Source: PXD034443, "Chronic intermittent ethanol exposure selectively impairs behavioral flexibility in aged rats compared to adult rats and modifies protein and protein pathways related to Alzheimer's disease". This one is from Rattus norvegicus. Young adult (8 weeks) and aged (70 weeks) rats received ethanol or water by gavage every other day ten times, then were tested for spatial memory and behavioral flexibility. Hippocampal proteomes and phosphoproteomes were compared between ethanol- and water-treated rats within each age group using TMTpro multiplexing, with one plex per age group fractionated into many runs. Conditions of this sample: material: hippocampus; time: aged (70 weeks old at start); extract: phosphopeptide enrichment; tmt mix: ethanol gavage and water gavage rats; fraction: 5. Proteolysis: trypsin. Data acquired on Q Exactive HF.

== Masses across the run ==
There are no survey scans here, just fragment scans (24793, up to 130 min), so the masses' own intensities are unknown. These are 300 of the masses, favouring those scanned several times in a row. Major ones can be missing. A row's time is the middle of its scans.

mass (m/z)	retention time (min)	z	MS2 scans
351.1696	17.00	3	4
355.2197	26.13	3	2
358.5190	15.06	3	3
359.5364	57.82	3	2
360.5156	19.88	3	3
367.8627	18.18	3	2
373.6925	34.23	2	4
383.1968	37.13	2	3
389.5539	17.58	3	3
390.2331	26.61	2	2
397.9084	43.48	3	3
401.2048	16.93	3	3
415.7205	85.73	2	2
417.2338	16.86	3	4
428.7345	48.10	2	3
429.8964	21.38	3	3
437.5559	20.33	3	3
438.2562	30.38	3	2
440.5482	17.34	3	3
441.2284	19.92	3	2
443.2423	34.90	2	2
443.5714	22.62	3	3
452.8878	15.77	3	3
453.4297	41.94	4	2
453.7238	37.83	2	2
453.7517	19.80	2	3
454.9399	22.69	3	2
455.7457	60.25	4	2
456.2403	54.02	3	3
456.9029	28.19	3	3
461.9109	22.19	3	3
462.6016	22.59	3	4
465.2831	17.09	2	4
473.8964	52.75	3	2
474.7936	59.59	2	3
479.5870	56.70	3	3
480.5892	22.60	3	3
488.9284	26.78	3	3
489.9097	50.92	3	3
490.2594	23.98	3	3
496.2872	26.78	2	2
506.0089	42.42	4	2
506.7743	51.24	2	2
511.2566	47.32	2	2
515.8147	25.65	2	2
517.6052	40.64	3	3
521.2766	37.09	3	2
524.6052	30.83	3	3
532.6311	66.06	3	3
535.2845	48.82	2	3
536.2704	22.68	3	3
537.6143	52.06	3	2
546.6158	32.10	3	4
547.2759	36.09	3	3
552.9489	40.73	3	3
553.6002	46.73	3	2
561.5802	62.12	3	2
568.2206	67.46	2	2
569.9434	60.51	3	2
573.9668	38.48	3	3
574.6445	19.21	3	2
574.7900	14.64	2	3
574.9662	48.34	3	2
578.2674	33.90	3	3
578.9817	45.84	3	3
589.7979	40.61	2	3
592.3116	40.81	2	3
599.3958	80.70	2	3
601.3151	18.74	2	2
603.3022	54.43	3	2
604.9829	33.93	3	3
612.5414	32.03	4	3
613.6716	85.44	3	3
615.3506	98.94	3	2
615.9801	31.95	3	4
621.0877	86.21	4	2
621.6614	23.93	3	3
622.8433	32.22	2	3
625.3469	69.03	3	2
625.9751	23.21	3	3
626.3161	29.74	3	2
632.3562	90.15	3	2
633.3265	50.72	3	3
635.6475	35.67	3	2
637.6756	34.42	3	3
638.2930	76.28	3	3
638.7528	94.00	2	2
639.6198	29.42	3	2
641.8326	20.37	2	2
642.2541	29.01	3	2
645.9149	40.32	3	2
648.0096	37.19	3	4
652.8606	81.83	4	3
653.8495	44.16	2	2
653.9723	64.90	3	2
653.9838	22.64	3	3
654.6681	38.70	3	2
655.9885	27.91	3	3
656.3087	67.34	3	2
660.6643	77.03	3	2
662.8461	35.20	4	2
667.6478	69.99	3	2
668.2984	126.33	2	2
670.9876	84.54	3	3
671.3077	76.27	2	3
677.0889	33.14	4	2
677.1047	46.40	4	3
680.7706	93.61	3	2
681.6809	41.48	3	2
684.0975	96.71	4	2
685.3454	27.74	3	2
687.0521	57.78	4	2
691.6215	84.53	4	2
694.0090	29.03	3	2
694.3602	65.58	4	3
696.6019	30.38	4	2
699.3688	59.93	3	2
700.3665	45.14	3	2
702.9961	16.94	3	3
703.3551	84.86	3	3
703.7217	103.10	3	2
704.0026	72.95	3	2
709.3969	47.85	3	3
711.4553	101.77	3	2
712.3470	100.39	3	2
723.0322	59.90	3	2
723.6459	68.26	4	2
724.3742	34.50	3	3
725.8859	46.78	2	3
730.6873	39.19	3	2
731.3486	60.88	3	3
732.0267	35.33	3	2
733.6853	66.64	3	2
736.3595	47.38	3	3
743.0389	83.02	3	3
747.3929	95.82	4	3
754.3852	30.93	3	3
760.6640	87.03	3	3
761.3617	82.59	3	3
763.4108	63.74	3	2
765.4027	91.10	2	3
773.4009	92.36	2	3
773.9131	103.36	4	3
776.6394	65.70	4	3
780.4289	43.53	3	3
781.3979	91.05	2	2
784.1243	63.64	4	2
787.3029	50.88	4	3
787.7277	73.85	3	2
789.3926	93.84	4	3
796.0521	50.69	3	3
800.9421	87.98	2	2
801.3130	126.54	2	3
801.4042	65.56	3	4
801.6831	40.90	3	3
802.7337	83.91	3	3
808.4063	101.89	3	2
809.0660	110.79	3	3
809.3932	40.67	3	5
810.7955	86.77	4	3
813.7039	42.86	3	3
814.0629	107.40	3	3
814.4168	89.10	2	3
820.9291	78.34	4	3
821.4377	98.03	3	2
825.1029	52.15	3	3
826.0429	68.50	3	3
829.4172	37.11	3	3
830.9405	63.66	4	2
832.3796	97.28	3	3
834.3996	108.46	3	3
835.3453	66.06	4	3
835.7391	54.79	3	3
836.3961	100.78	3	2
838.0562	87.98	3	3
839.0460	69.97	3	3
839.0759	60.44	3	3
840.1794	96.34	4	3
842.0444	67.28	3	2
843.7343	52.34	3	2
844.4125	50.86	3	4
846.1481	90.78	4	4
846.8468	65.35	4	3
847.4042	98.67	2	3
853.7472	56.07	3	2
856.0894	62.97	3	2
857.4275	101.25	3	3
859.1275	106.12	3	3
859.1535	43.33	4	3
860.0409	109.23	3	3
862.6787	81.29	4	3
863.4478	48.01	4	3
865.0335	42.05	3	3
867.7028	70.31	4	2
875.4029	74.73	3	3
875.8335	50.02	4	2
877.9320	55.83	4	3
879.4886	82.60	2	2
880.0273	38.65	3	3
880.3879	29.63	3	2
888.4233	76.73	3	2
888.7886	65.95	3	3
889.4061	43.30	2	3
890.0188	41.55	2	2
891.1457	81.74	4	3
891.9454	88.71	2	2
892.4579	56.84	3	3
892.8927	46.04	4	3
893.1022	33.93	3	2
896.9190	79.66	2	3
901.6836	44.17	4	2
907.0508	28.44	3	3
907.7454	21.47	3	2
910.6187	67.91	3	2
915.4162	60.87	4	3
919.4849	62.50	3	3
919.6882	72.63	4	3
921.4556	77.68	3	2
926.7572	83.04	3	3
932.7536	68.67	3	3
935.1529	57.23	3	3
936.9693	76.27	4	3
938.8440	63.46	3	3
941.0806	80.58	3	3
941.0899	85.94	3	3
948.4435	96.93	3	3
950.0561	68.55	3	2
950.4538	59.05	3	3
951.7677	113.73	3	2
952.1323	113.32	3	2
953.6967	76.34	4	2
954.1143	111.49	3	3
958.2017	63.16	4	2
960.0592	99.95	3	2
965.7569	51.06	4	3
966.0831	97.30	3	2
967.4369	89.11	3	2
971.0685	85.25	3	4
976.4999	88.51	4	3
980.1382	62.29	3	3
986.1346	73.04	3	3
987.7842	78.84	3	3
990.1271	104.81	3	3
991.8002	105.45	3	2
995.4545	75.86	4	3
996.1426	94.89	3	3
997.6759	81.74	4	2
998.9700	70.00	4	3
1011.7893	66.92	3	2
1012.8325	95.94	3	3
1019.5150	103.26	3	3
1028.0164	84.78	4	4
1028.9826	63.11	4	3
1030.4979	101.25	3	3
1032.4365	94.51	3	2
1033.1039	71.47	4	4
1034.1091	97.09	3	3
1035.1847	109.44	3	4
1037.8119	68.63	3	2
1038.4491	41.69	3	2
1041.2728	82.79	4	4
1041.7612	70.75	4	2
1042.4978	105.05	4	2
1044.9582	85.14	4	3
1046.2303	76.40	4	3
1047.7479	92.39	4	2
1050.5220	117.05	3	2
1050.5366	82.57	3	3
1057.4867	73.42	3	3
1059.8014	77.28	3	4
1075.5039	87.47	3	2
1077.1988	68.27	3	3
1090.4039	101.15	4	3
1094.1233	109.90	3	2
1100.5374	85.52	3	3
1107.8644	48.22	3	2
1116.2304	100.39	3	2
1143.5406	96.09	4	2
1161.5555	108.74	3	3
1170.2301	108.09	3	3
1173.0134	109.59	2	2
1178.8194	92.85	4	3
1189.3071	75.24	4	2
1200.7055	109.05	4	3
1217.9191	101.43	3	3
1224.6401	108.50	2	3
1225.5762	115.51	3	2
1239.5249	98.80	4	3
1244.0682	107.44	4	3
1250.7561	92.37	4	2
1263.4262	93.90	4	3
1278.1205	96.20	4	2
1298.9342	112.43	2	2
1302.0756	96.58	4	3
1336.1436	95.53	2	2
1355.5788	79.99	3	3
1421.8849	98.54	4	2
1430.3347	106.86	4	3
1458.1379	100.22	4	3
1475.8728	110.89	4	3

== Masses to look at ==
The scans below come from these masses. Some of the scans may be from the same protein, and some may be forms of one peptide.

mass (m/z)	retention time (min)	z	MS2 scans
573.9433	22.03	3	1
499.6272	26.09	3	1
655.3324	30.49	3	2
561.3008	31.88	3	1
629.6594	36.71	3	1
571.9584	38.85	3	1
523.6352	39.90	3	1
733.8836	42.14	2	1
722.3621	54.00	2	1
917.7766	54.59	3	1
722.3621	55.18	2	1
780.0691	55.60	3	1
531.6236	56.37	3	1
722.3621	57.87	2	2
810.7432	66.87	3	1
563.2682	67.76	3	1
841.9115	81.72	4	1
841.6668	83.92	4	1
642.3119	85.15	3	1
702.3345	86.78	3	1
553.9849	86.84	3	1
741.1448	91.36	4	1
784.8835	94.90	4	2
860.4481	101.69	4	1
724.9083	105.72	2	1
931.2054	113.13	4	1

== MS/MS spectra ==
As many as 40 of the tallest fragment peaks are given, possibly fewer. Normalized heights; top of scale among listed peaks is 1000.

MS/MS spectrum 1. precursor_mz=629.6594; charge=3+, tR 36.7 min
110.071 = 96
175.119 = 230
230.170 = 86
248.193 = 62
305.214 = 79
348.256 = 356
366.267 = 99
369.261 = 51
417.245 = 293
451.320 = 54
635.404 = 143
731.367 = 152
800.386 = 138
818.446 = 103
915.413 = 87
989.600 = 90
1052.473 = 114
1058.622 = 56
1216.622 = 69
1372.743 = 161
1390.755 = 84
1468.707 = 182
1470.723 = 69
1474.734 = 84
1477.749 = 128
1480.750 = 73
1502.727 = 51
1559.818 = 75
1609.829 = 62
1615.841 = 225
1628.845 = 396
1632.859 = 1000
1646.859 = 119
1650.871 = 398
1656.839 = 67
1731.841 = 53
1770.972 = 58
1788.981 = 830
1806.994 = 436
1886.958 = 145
Leading candidate: [TMTpro]-K[TMTpro]HDS[Phospho]GAADLER
Chance of being right: 99%
Labelled peaks: 417.245 is y3; 175.119 is y1; 1372.743 is b8-H3PO4; 731.367 is y7; 1886.958 is prec; 800.386 is y8-H3PO4; 1052.473 is y10-H3PO4; 110.071 is Imm-H; 989.600 is b3; 915.413 is y9-H3PO4; 305.214 is cleaved tag; 1470.723 is b8; 1058.622 is b4-H3PO4; 369.261 is b1++

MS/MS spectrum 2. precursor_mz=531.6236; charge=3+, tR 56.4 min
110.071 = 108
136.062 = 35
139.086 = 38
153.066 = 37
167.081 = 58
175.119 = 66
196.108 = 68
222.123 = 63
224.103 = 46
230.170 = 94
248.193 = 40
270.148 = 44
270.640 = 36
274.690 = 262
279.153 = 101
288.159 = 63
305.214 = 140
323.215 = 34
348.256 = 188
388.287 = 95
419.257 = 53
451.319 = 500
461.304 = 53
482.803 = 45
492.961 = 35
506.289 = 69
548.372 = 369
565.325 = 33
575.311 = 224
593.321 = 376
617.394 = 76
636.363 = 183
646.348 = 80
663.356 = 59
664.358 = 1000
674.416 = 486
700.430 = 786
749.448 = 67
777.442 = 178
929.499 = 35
Leading candidate: [TMTpro]-NSSAITS[Phospho]PK[TMTpro]
Chance of being right: 90%
Other possibilities: [TMTpro]-NSSAIT[Phospho]SPK[TMTpro] 5%
The site of the modification is ambiguous.
Labelled peaks, taking the likeliest candidate: 664.358 is b4; 451.319 is y1; 593.321 is b3; 548.372 is y2; 274.690 is y2++; 575.311 is b3-H2O; 636.363 is a4; 777.442 is b5; 305.214 is cleaved tag; 646.348 is b4-H2O; 617.394 is y3-H3PO4; 506.289 is b2; 749.448 is a5; 419.257 is b1; 929.499 is y5; 565.325 is a3

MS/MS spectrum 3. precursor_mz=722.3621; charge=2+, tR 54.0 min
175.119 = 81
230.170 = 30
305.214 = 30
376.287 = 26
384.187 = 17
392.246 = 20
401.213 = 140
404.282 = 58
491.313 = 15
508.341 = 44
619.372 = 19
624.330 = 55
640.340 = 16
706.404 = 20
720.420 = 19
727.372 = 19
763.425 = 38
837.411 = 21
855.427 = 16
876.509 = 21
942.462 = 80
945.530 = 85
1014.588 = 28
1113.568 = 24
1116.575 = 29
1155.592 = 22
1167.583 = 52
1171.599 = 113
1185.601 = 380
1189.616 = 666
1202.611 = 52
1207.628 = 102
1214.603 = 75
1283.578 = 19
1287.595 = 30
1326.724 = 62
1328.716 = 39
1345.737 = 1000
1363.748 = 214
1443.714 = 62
Leading candidate: [TMTpro]-VSQSGLS[Phospho]PER
Chance of being right: 99%
Labelled peaks: 401.213 is y3; 945.530 is b7-H3PO4; 175.119 is y1; 942.462 is y9-H3PO4; 1443.714 is prec; 404.282 is b1; 763.425 is b5; 305.214 is cleaved tag; 376.287 is a1; 876.509 is b6; 706.404 is b4; 619.372 is b3; 727.372 is y7-H3PO4; 384.187 is y3-NH3; 855.427 is y8-H3PO4; 640.340 is y6-H3PO4; 491.313 is b2

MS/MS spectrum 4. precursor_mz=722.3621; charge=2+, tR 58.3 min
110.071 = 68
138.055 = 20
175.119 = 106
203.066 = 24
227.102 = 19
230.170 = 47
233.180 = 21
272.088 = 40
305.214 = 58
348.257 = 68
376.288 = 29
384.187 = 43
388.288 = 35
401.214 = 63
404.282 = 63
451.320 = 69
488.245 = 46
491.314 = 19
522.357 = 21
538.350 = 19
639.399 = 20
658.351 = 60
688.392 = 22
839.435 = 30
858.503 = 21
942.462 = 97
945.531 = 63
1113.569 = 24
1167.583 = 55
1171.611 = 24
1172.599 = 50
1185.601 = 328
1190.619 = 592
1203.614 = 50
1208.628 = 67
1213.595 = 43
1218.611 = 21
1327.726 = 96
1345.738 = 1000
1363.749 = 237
Same precursor as scan 3, but 4 min later. A modification may sit on another residue here, which would move the fragments between the two sites. Shared peaks include scan 3's b1, b2, y1 and y3.
Leading candidate: [TMTpro]-VSQS[Phospho]GLSPER
Chance of being right: 98%
Labelled peaks: 175.119 is y1; 942.462 is y9-H3PO4; 401.214 is y3; 404.282 is b1; 945.531 is b7-H3PO4; 658.351 is y6; 305.214 is cleaved tag; 488.245 is y4; 384.187 is y3-NH3; 376.288 is a1; 688.392 is b4-H3PO4; 858.503 is b6-H3PO4; 491.314 is b2

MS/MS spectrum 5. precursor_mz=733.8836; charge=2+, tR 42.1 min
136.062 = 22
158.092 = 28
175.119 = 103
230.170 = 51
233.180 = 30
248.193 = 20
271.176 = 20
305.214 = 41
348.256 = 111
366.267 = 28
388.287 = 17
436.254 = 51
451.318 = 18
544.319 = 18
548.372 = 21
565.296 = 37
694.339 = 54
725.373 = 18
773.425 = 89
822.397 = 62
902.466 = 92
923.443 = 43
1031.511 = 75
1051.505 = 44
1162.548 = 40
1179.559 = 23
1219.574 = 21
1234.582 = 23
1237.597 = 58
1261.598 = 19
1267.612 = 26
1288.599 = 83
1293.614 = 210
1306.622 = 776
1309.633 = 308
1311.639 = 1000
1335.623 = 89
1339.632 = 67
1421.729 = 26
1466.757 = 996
Leading candidate: [TMTpro]-MEEQTQQIR
Chance of being right: 99%
Labelled peaks: 1466.757 is prec; 175.119 is y1; 902.466 is y7; 773.425 is y6; 1031.511 is y8; 822.397 is b4; 694.339 is b3; 436.254 is b1; 1051.505 is b6; 923.443 is b5; 305.214 is cleaved tag; 565.296 is b2; 158.092 is y1-NH3; 1179.559 is b7; 271.176 is y2-NH3; 725.373 is prec-NH3++; 544.319 is y4

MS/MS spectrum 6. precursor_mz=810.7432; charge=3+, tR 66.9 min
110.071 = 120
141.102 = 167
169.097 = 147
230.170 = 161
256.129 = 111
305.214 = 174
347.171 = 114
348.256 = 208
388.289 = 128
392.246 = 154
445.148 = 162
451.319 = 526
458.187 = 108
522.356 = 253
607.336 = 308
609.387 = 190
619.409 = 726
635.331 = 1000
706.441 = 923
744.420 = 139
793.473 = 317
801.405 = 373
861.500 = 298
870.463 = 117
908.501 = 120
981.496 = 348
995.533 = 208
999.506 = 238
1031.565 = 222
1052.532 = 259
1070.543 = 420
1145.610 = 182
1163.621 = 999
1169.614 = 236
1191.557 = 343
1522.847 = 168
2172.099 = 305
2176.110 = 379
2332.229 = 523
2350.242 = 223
Leading candidate: [TMTpro]-SK[TMTpro]TFS[Phospho]PGPQSQYVC[Carbamidomethyl]R
Chance of being right: 55%
Labelled peaks: 801.405 is b9-NH3++; 1191.557 is y10; 305.214 is cleaved tag; 392.246 is b1

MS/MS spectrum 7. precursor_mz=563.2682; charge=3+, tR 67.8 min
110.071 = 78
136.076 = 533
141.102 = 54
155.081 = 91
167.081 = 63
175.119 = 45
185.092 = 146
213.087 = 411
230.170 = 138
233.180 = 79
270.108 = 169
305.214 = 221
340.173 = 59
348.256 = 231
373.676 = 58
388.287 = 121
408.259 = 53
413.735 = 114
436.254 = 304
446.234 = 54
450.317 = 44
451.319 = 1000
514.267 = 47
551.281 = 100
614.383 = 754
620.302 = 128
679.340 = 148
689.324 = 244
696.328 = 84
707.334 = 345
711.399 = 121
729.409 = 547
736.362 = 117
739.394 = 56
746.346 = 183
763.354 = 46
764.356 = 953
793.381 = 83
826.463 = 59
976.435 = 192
Leading candidate: [TMTpro]-MDS[Phospho]SGPDYK[TMTpro]
Chance of being right: 85%
Other possibilities: [TMTpro]-MDSS[Phospho]GPDYK[TMTpro] 15%
The site of the modification is ambiguous.
Labelled peaks, taking the likeliest candidate: 451.319 is y1; 764.356 is b5-H3PO4; 614.383 is y2; 729.409 is y3; 136.076 is Imm-Y; 213.087 is int. PD; 707.334 is b4-H3PO4; 436.254 is b1; 305.214 is cleaved tag; 976.435 is b7-H3PO4; 270.108 is int. GPD; 185.092 is int. PD-CO; 620.302 is b3-H3PO4; 711.399 is y3-H2O; 413.735 is y4++; 551.281 is b2; 155.081 is int. GP; 826.463 is y4; 408.259 is a1

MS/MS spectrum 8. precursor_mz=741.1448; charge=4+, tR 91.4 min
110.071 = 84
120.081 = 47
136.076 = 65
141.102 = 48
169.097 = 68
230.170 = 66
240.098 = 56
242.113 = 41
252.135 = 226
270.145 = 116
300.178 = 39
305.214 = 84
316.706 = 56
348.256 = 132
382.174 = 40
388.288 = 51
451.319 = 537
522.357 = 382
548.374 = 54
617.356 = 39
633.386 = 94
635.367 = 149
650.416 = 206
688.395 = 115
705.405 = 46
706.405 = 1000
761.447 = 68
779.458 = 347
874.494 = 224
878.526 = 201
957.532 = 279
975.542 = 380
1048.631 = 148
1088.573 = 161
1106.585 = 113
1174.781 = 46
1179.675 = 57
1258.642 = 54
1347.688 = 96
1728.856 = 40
Leading candidate: [TMTpro]-QTTAPATMSTAASGTTMGLVEQAK[TMTpro]
Chance of being right: 99%
Labelled peaks: 706.405 is b4; 451.319 is y1; 522.357 is y2; 975.542 is b7; 779.458 is y4; 957.532 is b7-H2O; 252.135 is int. TAP-H2O; 874.494 is b6; 650.416 is y3; 878.526 is y5; 1088.573 is b8-H2O; 635.367 is b3; 1048.631 is y7; 270.145 is int. TAP; 688.395 is b4-H2O; 1106.585 is b8; 1347.688 is b11-H2O; 633.386 is y3-NH3; 305.214 is cleaved tag; 761.447 is y4-H2O; 169.097 is int. AP; 1179.675 is y8; 141.102 is int. AP-CO; 617.356 is b3-H2O

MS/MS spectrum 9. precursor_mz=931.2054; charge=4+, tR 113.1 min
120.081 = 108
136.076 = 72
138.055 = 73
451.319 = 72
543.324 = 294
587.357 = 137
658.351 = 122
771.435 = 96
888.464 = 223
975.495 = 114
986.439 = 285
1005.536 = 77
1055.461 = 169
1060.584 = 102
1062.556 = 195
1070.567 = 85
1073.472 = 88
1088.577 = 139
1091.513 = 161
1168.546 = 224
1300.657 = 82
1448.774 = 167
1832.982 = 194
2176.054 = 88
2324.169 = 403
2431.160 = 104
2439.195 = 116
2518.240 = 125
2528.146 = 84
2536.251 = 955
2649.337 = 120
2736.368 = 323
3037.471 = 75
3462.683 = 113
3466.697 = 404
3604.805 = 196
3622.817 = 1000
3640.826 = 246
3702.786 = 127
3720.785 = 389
Leading candidate: [TMTpro]-RGS[Phospho]WDSLPDTSSTDRLDSVSIGSFLDTVAPR
Chance of being right: 90%
Labelled peaks: 2536.251 is y24; 2324.169 is y22; 2736.368 is y26; 543.324 is y5; 986.439 is b5; 1168.546 is b7-H2O; 888.464 is b5-H3PO4; 1062.556 is y10; 1832.982 is y17; 1055.461 is b6-H2O; 1448.774 is y14; 1088.577 is b7-H3PO4; 587.357 is b3-H3PO4; 2518.240 is y24-H2O; 658.351 is y6; 2649.337 is y25; 2439.195 is y23; 975.495 is b6-H3PO4; 120.081 is Imm-F; 771.435 is y7; 1073.472 is b6; 2176.054 is b17-H3PO4; 1300.657 is b9-H3PO4; 1005.536 is y9; 3037.471 is y28

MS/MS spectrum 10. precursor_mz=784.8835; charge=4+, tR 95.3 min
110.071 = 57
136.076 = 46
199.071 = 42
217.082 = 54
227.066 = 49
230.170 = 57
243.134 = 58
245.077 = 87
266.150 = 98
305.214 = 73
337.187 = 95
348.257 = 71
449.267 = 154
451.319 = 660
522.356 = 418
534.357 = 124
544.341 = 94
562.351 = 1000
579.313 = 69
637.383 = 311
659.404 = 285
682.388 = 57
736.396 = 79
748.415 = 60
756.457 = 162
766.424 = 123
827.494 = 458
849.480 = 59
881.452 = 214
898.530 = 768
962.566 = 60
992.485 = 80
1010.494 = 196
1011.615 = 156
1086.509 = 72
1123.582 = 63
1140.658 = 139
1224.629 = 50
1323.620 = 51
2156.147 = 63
Leading candidate: [TMTpro]-GSLPPAALESSDS[Phospho]TNTTIEDEDAK[TMTpro]
Chance of being right: 30%
Other possibilities: [TMTpro]-GSLPPAALESS[Phospho]DSTNTTIEDEDAK[TMTpro] 25%; [TMTpro]-GSLPPAALES[Phospho]SDSTNTTIEDEDAK[TMTpro] 20%; [TMTpro]-GSLPPAALESSDST[Phospho]NTTIEDEDAK[TMTpro] 15%
The site of the modification is ambiguous.
Labelled peaks, taking the likeliest candidate: 562.351 is b3; 898.530 is b7; 451.319 is y1; 827.494 is b6; 522.356 is y2; 637.383 is y3; 659.404 is b4; 881.452 is y5; 1010.494 is y6; 756.457 is b5; 1011.615 is b8; 449.267 is b2; 1140.658 is b9; 534.357 is a3; 766.424 is y4; 266.150 is int. PPA; 337.187 is int. PPAA; 544.341 is b3-H2O; 245.077 is int. ED; 992.485 is y6-H2O; 305.214 is cleaved tag; 579.313 is int. PPAALE; 1123.582 is y7; 748.415 is y4-H2O; 243.134 is int. LE; 217.082 is int. ES; 1224.629 is y8; 227.066 is int. ED-H2O; 199.071 is int. ES-H2O

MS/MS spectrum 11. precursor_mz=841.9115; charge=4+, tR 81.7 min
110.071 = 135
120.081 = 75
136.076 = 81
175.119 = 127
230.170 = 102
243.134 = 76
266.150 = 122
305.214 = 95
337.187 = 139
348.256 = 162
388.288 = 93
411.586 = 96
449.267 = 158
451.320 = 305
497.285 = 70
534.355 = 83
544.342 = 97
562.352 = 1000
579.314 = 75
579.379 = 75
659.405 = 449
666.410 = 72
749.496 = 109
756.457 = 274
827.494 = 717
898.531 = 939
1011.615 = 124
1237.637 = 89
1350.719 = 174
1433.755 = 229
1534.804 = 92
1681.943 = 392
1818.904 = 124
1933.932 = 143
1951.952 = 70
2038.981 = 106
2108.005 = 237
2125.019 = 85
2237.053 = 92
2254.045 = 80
Leading candidate: [TMTpro]-GSLPPAALESSDSTNTT[Phospho]IEDEDAK[TMTpro]AR at M+1
Chance of being right: 75%
Other possibilities: [TMTpro]-GSLPPAALESSDSTNT[Phospho]TIEDEDAK[TMTpro]AR at M+1 5%
The site of the modification is ambiguous.
Labelled peaks, taking the likeliest candidate: 562.352 is b3; 898.531 is b7; 827.494 is b6; 659.405 is b4; 756.457 is b5; 1433.755 is y10-H3PO4; 1350.719 is y9; 449.267 is b2; 337.187 is int. PPAA; 175.119 is y1; 1011.615 is b8; 266.150 is int. PPA; 749.496 is y4; 2038.981 is y16-H3PO4; 544.342 is b3-H2O; 305.214 is cleaved tag; 1534.804 is y11-H3PO4; 1237.637 is y8; 534.355 is a3; 243.134 is int. LE; 579.314 is int. PPAALE; 1951.952 is y15-H3PO4; 497.285 is y6++

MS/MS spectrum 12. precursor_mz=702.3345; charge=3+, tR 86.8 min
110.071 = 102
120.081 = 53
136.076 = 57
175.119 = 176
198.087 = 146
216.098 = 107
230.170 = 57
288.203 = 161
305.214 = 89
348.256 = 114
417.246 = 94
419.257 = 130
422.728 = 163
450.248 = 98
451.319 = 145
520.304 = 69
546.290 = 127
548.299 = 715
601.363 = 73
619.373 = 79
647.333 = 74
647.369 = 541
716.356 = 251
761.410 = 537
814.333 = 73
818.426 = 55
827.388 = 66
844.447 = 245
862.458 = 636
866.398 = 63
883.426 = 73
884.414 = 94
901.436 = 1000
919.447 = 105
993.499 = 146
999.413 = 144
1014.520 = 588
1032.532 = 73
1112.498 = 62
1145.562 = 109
Leading candidate: [TMTpro]-NEVNTMLGQS[Phospho]TEELR
Chance of being right: 95%
Labelled peaks: 901.436 is y8-H3PO4; 548.299 is b2; 862.458 is b5; 1014.520 is y9-H3PO4; 647.369 is b3; 761.410 is b4; 716.356 is y6-H3PO4; 844.447 is b5-H2O; 175.119 is y1; 288.203 is y2; 198.087 is int. NT-H2O; 993.499 is b6; 999.413 is y8; 419.257 is b1; 546.290 is y4; 1145.562 is y10-H3PO4; 216.098 is int. NT; 417.246 is y3; 305.214 is cleaved tag; 619.373 is a3; 647.333 is y5; 814.333 is y6; 520.304 is a2; 1112.498 is y9

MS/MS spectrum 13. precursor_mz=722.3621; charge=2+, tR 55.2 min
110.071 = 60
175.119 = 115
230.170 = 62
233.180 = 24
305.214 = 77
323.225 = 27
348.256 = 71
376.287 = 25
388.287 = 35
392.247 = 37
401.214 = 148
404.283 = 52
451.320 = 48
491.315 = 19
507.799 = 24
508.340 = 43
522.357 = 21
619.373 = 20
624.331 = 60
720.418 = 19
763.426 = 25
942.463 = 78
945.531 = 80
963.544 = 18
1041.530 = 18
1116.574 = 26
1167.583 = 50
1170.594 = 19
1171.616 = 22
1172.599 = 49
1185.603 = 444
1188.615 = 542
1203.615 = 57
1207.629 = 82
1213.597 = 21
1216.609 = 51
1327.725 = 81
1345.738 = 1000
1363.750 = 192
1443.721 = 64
Same precursor as scan 3. Shared peaks include scan 3's b1, b2, b3, b5, y1 and y3.
Leading candidate: [TMTpro]-VSQSGLS[Phospho]PER
Chance of being right: 90%
Labelled peaks: 401.214 is y3; 175.119 is y1; 945.531 is b7-H3PO4; 942.463 is y9-H3PO4; 305.214 is cleaved tag; 1443.721 is prec; 404.283 is b1; 376.287 is a1; 763.426 is b5; 1171.616 is b9-H3PO4; 619.373 is b3; 491.315 is b2

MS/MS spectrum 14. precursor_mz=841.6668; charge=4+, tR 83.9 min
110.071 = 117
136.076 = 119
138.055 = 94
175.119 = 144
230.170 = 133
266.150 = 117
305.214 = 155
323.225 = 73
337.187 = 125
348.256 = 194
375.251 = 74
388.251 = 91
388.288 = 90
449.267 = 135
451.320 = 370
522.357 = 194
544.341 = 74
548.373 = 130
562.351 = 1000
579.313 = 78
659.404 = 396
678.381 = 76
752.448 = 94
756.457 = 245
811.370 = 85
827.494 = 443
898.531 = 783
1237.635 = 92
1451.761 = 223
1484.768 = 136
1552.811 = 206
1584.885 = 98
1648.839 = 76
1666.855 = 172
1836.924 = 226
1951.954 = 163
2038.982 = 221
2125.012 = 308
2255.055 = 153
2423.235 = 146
Leading candidate: [TMTpro]-GSLPPAALESSDS[Phospho]TNTTIEDEDAK[TMTpro]AR
Chance of being right: 50%
Other possibilities: [TMTpro]-GSLPPAALESSDST[Phospho]NTTIEDEDAK[TMTpro]AR 20%; [TMTpro]-GSLPPAALESS[Phospho]DSTNTTIEDEDAK[TMTpro]AR 15%; [TMTpro]-GSLPPAALES[Phospho]SDSTNTTIEDEDAK[TMTpro]AR 10%
The site of the modification is ambiguous.
Labelled peaks, taking the likeliest candidate: 562.351 is b3; 898.531 is b7; 827.494 is b6; 659.404 is b4; 756.457 is b5; 1836.924 is y14-H3PO4; 1451.761 is y10; 2038.982 is y16-H3PO4; 1552.811 is y11; 1666.855 is y12; 1951.954 is y15-H3PO4; 305.214 is cleaved tag; 2255.055 is y18-H3PO4; 175.119 is y1; 449.267 is b2; 337.187 is int. PPAA; 266.150 is int. PPA; 1237.635 is y8; 579.313 is int. PPAALE; 1648.839 is y12-H2O; 375.251 is y4++; 544.341 is b3-H2O

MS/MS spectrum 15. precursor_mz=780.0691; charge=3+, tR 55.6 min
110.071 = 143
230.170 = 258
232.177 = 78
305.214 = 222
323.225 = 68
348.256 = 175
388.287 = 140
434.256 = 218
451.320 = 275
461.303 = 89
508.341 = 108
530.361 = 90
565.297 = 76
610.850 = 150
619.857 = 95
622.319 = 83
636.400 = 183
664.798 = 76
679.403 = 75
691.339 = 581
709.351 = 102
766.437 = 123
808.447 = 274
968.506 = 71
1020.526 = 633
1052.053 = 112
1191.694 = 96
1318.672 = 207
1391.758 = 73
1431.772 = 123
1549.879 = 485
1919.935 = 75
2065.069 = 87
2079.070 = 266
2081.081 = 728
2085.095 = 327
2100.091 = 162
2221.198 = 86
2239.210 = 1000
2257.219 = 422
Leading candidate: [TMTpro]-EMGS[Phospho]PK[TMTpro]PDGDQGK[TMTpro]
Chance of being right: 99%
Labelled peaks: 1020.526 is y7; 691.339 is b4-H3PO4; 1549.879 is y9; 451.320 is y1; 808.447 is y5; 305.214 is cleaved tag; 434.256 is b1; 1318.672 is b6; 636.400 is y3; 610.850 is b6-H3PO4++; 766.437 is y9-H2O++; 508.341 is y2; 622.319 is b3; 565.297 is b2

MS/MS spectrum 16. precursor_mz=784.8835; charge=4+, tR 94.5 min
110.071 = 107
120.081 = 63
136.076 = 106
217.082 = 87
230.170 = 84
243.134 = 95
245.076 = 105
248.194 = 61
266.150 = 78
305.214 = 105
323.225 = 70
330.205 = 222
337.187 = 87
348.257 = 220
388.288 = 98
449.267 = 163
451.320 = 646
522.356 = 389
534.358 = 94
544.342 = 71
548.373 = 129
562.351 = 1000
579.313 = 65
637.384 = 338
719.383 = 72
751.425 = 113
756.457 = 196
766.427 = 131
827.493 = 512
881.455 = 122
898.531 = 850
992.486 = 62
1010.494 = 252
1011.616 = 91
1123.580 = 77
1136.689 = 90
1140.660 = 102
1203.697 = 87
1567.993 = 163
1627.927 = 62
Leading candidate: [TMTpro]-GSLPPAALES[Phospho]SDSTNTTIEDEDAK[TMTpro]
Chance of being right: 25%
Other possibilities: [TMTpro]-GSLPPAALESS[Phospho]DSTNTTIEDEDAK[TMTpro] 25%; [TMTpro]-GSLPPAALESSDS[Phospho]TNTTIEDEDAK[TMTpro] 20%; [TMTpro]-GSLPPAALESSDST[Phospho]NTTIEDEDAK[TMTpro] 10%
The site of the modification is ambiguous.
Labelled peaks, taking the likeliest candidate: 562.351 is b3; 898.531 is b7; 451.320 is y1; 827.493 is b6; 522.356 is y2; 637.384 is y3; 1010.494 is y6; 756.457 is b5; 449.267 is b2; 766.427 is y4; 881.455 is y5; 245.076 is int. ED; 305.214 is cleaved tag; 1140.660 is b9; 243.134 is int. LE; 534.358 is a3; 1011.616 is b8; 217.082 is int. ED-CO; 337.187 is int. PPAA; 266.150 is int. PPA; 1123.580 is y7; 544.342 is b3-H2O; 579.313 is int. PPAALE; 992.486 is y6-H2O

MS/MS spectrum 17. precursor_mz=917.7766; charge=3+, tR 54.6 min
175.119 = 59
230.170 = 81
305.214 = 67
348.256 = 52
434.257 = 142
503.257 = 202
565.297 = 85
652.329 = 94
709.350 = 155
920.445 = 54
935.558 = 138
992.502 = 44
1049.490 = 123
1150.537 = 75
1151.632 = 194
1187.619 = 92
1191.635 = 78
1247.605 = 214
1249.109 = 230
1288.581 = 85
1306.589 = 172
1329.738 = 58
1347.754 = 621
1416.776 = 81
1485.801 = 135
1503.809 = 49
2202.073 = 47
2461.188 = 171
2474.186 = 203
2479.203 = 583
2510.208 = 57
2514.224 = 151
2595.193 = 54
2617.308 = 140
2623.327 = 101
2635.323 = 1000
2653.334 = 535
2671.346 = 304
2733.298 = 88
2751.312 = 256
Leading candidate: [TMTpro]-EMSGPNETSS[Phospho]PVSEK[TMTpro]PSGSR
Chance of being right: 98%
Labelled peaks: 1347.754 is y10; 2479.203 is b19-H3PO4; 2751.312 is prec; 503.257 is y5; 1151.632 is y8; 1306.589 is b10-H3PO4; 709.350 is b4; 434.257 is b1; 935.558 is y6; 1049.490 is b7; 652.329 is b3; 565.297 is b2; 1416.776 is y11-H3PO4; 1150.537 is b8; 305.214 is cleaved tag; 175.119 is y1; 1329.738 is y10-H2O; 920.445 is b6; 1503.809 is y12-H3PO4

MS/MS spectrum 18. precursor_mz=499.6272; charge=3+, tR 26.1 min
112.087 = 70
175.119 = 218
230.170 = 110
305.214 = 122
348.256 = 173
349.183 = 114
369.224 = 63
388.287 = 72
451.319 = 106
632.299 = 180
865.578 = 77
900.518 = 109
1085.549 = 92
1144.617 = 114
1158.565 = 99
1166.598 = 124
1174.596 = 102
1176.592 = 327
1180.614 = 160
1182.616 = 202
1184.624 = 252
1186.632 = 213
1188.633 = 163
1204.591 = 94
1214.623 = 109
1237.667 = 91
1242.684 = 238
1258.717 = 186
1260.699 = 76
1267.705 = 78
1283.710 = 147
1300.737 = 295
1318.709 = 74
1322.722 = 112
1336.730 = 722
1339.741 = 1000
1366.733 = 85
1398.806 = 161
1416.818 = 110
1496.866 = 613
Leading candidate: [TMTpro]-QK[TMTpro]PGESSR
Chance of being right: 90%
Labelled peaks: 1496.866 is prec; 175.119 is y1; 632.299 is y6; 305.214 is cleaved tag; 349.183 is y3; 865.578 is b2; 112.087 is Imm-R-NH3

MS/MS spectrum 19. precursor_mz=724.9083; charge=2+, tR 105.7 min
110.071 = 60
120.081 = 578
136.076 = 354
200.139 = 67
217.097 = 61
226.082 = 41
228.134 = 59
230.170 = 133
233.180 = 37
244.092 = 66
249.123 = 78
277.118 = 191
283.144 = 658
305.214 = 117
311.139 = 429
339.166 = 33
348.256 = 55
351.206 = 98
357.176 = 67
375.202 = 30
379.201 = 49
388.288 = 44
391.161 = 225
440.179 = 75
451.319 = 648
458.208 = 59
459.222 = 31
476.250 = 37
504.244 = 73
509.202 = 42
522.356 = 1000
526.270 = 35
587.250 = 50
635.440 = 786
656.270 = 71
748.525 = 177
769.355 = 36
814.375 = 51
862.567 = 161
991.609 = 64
Leading candidate: FYFENLLAK[TMTpro]
Chance of being right: 99%
Labelled peaks: 522.356 is y2; 635.440 is y3; 283.144 is a2; 451.319 is y1; 120.081 is Imm-F; 311.139 is b2; 136.076 is Imm-Y; 391.161 is int. FEN; 277.118 is int. FE; 748.525 is y4; 862.567 is y5; 305.214 is cleaved tag; 249.123 is int. FE-CO; 440.179 is int. YFE; 504.244 is int. FENL; 200.139 is int. NL-CO; 357.176 is int. ENL; 244.092 is int. EN; 991.609 is y6; 228.134 is int. NL; 458.208 is b3; 814.375 is b6; 587.250 is b4; 226.082 is int. EN-H2O; 339.166 is int. ENL-H2O

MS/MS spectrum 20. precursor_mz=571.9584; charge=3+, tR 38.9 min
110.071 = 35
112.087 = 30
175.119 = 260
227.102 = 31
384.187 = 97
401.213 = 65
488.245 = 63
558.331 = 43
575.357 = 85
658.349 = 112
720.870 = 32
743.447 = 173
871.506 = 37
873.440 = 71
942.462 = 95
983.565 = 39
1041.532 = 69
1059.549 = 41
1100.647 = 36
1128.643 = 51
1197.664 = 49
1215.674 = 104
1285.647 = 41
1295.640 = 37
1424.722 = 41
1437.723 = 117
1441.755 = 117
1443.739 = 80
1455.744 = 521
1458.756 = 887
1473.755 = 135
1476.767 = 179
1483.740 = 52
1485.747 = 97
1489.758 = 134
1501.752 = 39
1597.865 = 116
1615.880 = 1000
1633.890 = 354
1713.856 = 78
Against scan 4, the neutral mass is about 270.14 Da heavier. The peaks in common include scan 4's y1, y3, y4 and y6.
Leading candidate: [TMTpro]-NRVS[Phospho]QSGLSPER
Chance of being right: 90%
Other possibilities: [TMTpro]-NRVSQS[Phospho]GLSPER 5%
The site of the modification is ambiguous.
Labelled peaks, taking the likeliest candidate: 175.119 is y1; 743.447 is b4-H3PO4; 658.349 is y6; 1215.674 is b9-H3PO4; 384.187 is y3-NH3; 942.462 is y9-H3PO4; 575.357 is b2; 1713.856 is prec; 873.440 is y8; 1041.532 is y10-H3PO4; 401.213 is y3; 488.245 is y4; 1128.643 is b8-H3PO4; 558.331 is b2-NH3; 1295.640 is b9-H2O; 871.506 is b5-H3PO4; 112.087 is Imm-R-NH3

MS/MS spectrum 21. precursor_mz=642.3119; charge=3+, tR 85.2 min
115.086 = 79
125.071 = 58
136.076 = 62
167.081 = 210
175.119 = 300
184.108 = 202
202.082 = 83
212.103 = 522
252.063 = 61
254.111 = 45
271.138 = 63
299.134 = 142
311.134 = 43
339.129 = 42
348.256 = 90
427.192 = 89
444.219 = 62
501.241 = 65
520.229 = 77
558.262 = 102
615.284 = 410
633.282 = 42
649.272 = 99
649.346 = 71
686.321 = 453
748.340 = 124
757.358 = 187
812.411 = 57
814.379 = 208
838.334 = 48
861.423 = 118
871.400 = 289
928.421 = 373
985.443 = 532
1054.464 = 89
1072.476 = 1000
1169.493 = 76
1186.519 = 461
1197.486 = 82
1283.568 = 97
Leading candidate: no confident match

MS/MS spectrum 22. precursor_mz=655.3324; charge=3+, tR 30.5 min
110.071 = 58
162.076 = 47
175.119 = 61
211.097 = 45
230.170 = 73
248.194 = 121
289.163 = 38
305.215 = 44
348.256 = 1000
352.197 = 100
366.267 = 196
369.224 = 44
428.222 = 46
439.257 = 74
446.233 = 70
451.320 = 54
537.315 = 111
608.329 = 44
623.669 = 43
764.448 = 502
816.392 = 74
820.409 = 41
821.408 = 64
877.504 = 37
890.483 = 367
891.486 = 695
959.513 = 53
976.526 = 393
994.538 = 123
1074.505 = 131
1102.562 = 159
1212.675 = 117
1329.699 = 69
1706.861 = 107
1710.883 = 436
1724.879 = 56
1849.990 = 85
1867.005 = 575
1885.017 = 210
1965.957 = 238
Leading candidate: [TMTpro]-RPHS[Phospho]PDPGAQPAPPR
Chance of being right: 90%
Labelled peaks: 764.448 is b4-H3PO4; 976.526 is b6-H3PO4; 890.483 is y9; 1102.562 is y11; 1074.505 is b6; 537.315 is y5; 352.197 is y3-NH3; 1329.699 is b10-H3PO4; 175.119 is y1; 110.071 is Imm-H; 369.224 is y3; 305.215 is cleaved tag

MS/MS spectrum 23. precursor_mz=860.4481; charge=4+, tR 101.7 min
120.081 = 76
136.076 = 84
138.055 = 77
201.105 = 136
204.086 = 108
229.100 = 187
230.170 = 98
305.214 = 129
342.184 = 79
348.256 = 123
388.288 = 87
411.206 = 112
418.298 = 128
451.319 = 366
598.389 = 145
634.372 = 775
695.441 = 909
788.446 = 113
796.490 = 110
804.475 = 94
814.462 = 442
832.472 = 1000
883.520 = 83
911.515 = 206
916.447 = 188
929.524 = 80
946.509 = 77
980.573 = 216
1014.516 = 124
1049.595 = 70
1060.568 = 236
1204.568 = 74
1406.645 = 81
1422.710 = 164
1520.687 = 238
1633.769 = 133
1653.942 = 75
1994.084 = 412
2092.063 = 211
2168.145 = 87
Leading candidate: [TMTpro]-LTDPTPMLSSPQDK[TMTpro]GDS[Phospho]PSTPFK[TMTpro]
Chance of being right: 95%
Labelled peaks: 832.472 is b5; 695.441 is y3; 634.372 is b3; 814.462 is b5-H2O; 1994.084 is y13-H3PO4; 451.319 is y1; 1060.568 is b7; 980.573 is y6; 2092.063 is y13; 911.515 is b6-H2O; 229.100 is int. PM; 598.389 is y2; 201.105 is int. PM-CO; 305.214 is cleaved tag; 418.298 is b1; 796.490 is y4; 804.475 is a5; 2168.145 is y15-H3PO4; 883.520 is y5; 929.524 is b6; 342.184 is int. PML; 120.081 is Imm-F; 1653.942 is y10-H3PO4; 1049.595 is y7-H3PO4

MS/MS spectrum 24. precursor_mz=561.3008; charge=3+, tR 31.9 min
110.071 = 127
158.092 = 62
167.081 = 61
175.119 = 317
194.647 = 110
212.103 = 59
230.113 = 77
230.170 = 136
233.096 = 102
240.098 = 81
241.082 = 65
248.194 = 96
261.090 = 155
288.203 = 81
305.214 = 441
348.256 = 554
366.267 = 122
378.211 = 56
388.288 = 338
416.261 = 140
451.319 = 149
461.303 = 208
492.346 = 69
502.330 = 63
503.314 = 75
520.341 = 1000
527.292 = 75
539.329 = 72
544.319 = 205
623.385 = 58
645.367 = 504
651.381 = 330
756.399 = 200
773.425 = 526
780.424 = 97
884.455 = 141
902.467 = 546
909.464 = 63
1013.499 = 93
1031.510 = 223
Against scan 5, this peptide measures about 215.13 Da heavier. Recurring here: that scan's y1, y4, y6, y7 and y8. Moved by the same mass: that scan's b1 to 651.381 (b3 here), b2 to 780.424 (b4 here), b3 to 909.464 (b5 here).
Leading candidate: SK[TMTpro]MEEQTQQIR
Chance of being right: 99%
Labelled peaks: 520.341 is b2; 902.467 is y7; 773.425 is y6; 645.367 is y5; 305.214 is cleaved tag; 651.381 is b3; 175.119 is y1; 1031.510 is y8; 544.319 is y4; 756.399 is y6-NH3; 261.090 is int. ME; 884.455 is y7-H2O; 416.261 is y3; 233.096 is int. ME-CO; 780.424 is b4; 1013.499 is y8-H2O; 288.203 is y2; 230.113 is int. QT; 527.292 is y4-NH3; 503.314 is b2-NH3; 492.346 is a2; 502.330 is b2-H2O; 909.464 is b5; 158.092 is y1-NH3; 212.103 is int. QT-H2O; 623.385 is a3; 378.211 is y6-H2O++

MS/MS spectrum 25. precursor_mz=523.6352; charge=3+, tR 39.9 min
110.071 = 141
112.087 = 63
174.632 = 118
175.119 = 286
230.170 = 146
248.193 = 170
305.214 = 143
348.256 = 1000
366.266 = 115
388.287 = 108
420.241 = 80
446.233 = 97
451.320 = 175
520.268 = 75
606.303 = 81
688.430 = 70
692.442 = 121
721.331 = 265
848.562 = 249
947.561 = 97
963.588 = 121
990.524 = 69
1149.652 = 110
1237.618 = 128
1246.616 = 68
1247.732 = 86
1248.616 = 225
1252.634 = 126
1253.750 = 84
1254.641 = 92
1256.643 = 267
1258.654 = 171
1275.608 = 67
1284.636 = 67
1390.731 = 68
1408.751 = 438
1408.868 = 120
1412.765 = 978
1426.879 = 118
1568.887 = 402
Leading candidate: [TMTpro]-DADDLQK[TMTpro]R
Chance of being right: 99%
Labelled peaks: 1568.887 is prec; 175.119 is y1; 721.331 is b4; 848.562 is y4; 305.214 is cleaved tag; 963.588 is y5; 1149.652 is y7; 606.303 is b3; 420.241 is b1; 112.087 is Imm-R-NH3

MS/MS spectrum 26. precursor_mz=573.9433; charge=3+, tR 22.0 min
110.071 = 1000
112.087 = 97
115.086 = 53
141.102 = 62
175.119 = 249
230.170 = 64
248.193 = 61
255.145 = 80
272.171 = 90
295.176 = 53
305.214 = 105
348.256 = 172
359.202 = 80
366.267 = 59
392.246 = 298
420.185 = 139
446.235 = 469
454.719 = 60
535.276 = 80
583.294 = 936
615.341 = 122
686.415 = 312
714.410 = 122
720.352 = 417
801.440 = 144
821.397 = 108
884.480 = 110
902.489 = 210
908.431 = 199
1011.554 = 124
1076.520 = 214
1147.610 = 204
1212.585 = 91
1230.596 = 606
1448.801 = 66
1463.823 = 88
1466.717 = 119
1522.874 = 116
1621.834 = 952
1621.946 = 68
Leading candidate: [TMTpro]-SPGS[Phospho]VSTHHSSPR
Chance of being right: 98%
Labelled peaks: 110.071 is Imm-H; 583.294 is y5; 1230.596 is y12-H3PO4; 446.235 is y4; 720.352 is y6; 392.246 is b1; 175.119 is y1; 1076.520 is y10-H3PO4; 902.489 is b7-H3PO4; 908.431 is y8; 801.440 is b6-H3PO4; 714.410 is b5-H3PO4; 615.341 is b4-H3PO4; 821.397 is y7; 305.214 is cleaved tag; 112.087 is Imm-R-NH3; 272.171 is y2; 255.145 is y2-NH3; 359.202 is y3; 454.719 is y8++

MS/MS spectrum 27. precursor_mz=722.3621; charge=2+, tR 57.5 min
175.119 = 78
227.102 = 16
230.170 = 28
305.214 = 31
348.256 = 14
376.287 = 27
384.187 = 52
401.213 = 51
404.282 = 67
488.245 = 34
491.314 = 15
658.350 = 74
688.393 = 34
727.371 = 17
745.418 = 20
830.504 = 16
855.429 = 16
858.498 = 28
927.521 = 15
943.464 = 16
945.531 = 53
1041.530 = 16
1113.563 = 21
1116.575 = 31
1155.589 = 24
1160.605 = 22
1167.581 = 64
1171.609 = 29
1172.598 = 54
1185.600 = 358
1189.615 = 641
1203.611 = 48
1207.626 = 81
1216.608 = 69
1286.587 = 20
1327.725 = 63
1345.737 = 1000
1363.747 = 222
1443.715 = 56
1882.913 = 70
The same precursor as scan 3, but 3 min later. A modification may sit on another residue here, which would move the fragments between the two sites. Recurring here: scan 3's b1, b2, y1 and y3.
Leading candidate: [TMTpro]-VSQS[Phospho]GLSPER
Chance of being right: 99%
Labelled peaks: 175.119 is y1; 658.350 is y6; 404.282 is b1; 1443.715 is prec; 945.531 is b7-H3PO4; 384.187 is y3-NH3; 401.213 is y3; 688.393 is b4-H3PO4; 488.245 is y4; 305.214 is cleaved tag; 858.498 is b6-H3PO4; 376.287 is a1; 745.418 is b5-H3PO4; 727.371 is y7-H3PO4; 855.429 is y8-H3PO4; 491.314 is b2

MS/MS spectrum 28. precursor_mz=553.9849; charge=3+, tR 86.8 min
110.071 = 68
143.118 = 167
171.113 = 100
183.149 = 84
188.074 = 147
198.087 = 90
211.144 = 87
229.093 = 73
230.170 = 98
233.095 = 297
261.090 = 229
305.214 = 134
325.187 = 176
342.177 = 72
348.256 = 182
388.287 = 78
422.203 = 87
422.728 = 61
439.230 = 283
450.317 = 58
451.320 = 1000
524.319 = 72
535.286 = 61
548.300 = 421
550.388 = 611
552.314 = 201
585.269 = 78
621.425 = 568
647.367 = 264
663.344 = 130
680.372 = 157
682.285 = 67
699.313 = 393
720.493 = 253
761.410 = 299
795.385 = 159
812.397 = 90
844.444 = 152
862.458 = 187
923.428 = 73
Leading candidate: MEPLNNLQVAVK[TMTpro]
Chance of being right: 99%
Labelled peaks: 451.320 is y1; 550.388 is y2; 621.425 is y3; 699.313 is b6; 233.095 is a2; 439.230 is int. PLNN; 720.493 is y4; 261.090 is b2; 552.314 is int. PLNNL; 325.187 is int. PLN; 143.118 is int. VA-CO; 680.372 is int. PLNNLQ; 305.214 is cleaved tag; 171.113 is int. VA; 812.397 is b7; 211.144 is int. PL; 183.149 is int. PL-CO; 585.269 is b5; 923.428 is b8-NH3; 229.093 is int. NN; 342.177 is int. LNN; 682.285 is b6-NH3

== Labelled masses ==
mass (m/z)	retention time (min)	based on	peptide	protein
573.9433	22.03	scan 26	[TMTpro]-SPGS[Phospho]VSTHHSSPR	Magi2
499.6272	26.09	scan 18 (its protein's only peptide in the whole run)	[TMTpro]-QK[TMTpro]PGESSR	Sub1 (rests on one peptide)
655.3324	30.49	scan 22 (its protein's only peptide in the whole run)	[TMTpro]-RPHS[Phospho]PDPGAQPAPPR	Selenon (rests on one peptide)
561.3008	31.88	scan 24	SK[TMTpro]MEEQTQQIR	Apoe
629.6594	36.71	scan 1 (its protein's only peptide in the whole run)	[TMTpro]-K[TMTpro]HDS[Phospho]GAADLER	Hypk (rests on one peptide)
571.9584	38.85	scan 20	[TMTpro]-NRVS[Phospho]QSGLSPER (site uncertain)	Slc30a3
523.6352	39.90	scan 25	[TMTpro]-DADDLQK[TMTpro]R	Apoe
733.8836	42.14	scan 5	[TMTpro]-MEEQTQQIR	Apoe
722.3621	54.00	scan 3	[TMTpro]-VSQSGLS[Phospho]PER	Slc30a3
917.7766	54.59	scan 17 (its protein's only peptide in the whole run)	[TMTpro]-EMSGPNETSS[Phospho]PVSEK[TMTpro]PSGSR	Srcin1 (rests on one peptide)
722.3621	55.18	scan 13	[TMTpro]-VSQSGLS[Phospho]PER	Slc30a3
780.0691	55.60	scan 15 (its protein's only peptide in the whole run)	[TMTpro]-EMGS[Phospho]PK[TMTpro]PDGDQGK[TMTpro]	Erich3 (rests on one peptide)
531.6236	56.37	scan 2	[TMTpro]-NSSAITS[Phospho]PK[TMTpro] (site uncertain)	Camk2b
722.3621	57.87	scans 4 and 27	[TMTpro]-VSQS[Phospho]GLSPER	Slc30a3
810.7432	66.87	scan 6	[TMTpro]-SK[TMTpro]TFS[Phospho]PGPQSQYVC[Carbamidomethyl]R (uncertain)	Wwc1, if the peptide is right
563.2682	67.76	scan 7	[TMTpro]-MDS[Phospho]SGPDYK[TMTpro] (site uncertain)	Magi2
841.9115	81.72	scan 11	[TMTpro]-GSLPPAALESSDSTNTT[Phospho]IEDEDAK[TMTpro]AR at M+1 (uncertain)	a variant or close relative of Camk2b, if the peptide is right
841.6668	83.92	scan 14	[TMTpro]-GSLPPAALESSDS[Phospho]TNTTIEDEDAK[TMTpro]AR (site uncertain)	a variant or close relative of Camk2b
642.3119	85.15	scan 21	unassigned	-
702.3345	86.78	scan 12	[TMTpro]-NEVNTMLGQS[Phospho]TEELR	Apoe
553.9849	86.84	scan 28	MEPLNNLQVAVK[TMTpro]	Ap2b1 (or a close relative)
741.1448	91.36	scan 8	[TMTpro]-QTTAPATMSTAASGTTMGLVEQAK[TMTpro]	Camk2b
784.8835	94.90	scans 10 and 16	[TMTpro]-GSLPPAALESSDS[Phospho]TNTTIEDEDAK[TMTpro] (site uncertain)	a variant or close relative of Camk2b
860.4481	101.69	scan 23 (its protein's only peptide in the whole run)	[TMTpro]-LTDPTPMLSSPQDK[TMTpro]GDS[Phospho]PSTPFK[TMTpro]	Ssh2 (rests on one peptide)
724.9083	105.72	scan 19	FYFENLLAK[TMTpro]	Camk2b
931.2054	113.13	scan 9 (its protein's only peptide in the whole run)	[TMTpro]-RGS[Phospho]WDSLPDTSSTDRLDSVSIGSFLDTVAPR	Lurap1 (rests on one peptide)

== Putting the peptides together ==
- Scans 2, 8, 10, 14, 16 and 19: 5 peptides of Calcium/calmodulin-dependent protein kinase type II subunit beta (Camk2b, P08413) or of its close relatives. Scan 11 may belong here too.
- Scans 3, 4, 13, 20 and 27: 2 peptides of Probable proton-coupled zinc antiporter SLC30A3 (Slc30a3, Q6QIX3). These scans cover residues 58-69 of its 388 residues.
- Scans 5, 12, 24 and 25: 4 peptides of Apolipoprotein E (Apoe, P02650). These scans cover residues 130-144, 161-168 and 251-261 of its 312 residues.
- Scans 7 and 26: 2 peptides of Membrane-associated guanylate kinase, WW and PDZ domain-containing protein 2 (Magi2, O88382). These scans cover residues 767-775 and 875-887 of its 1277 residues.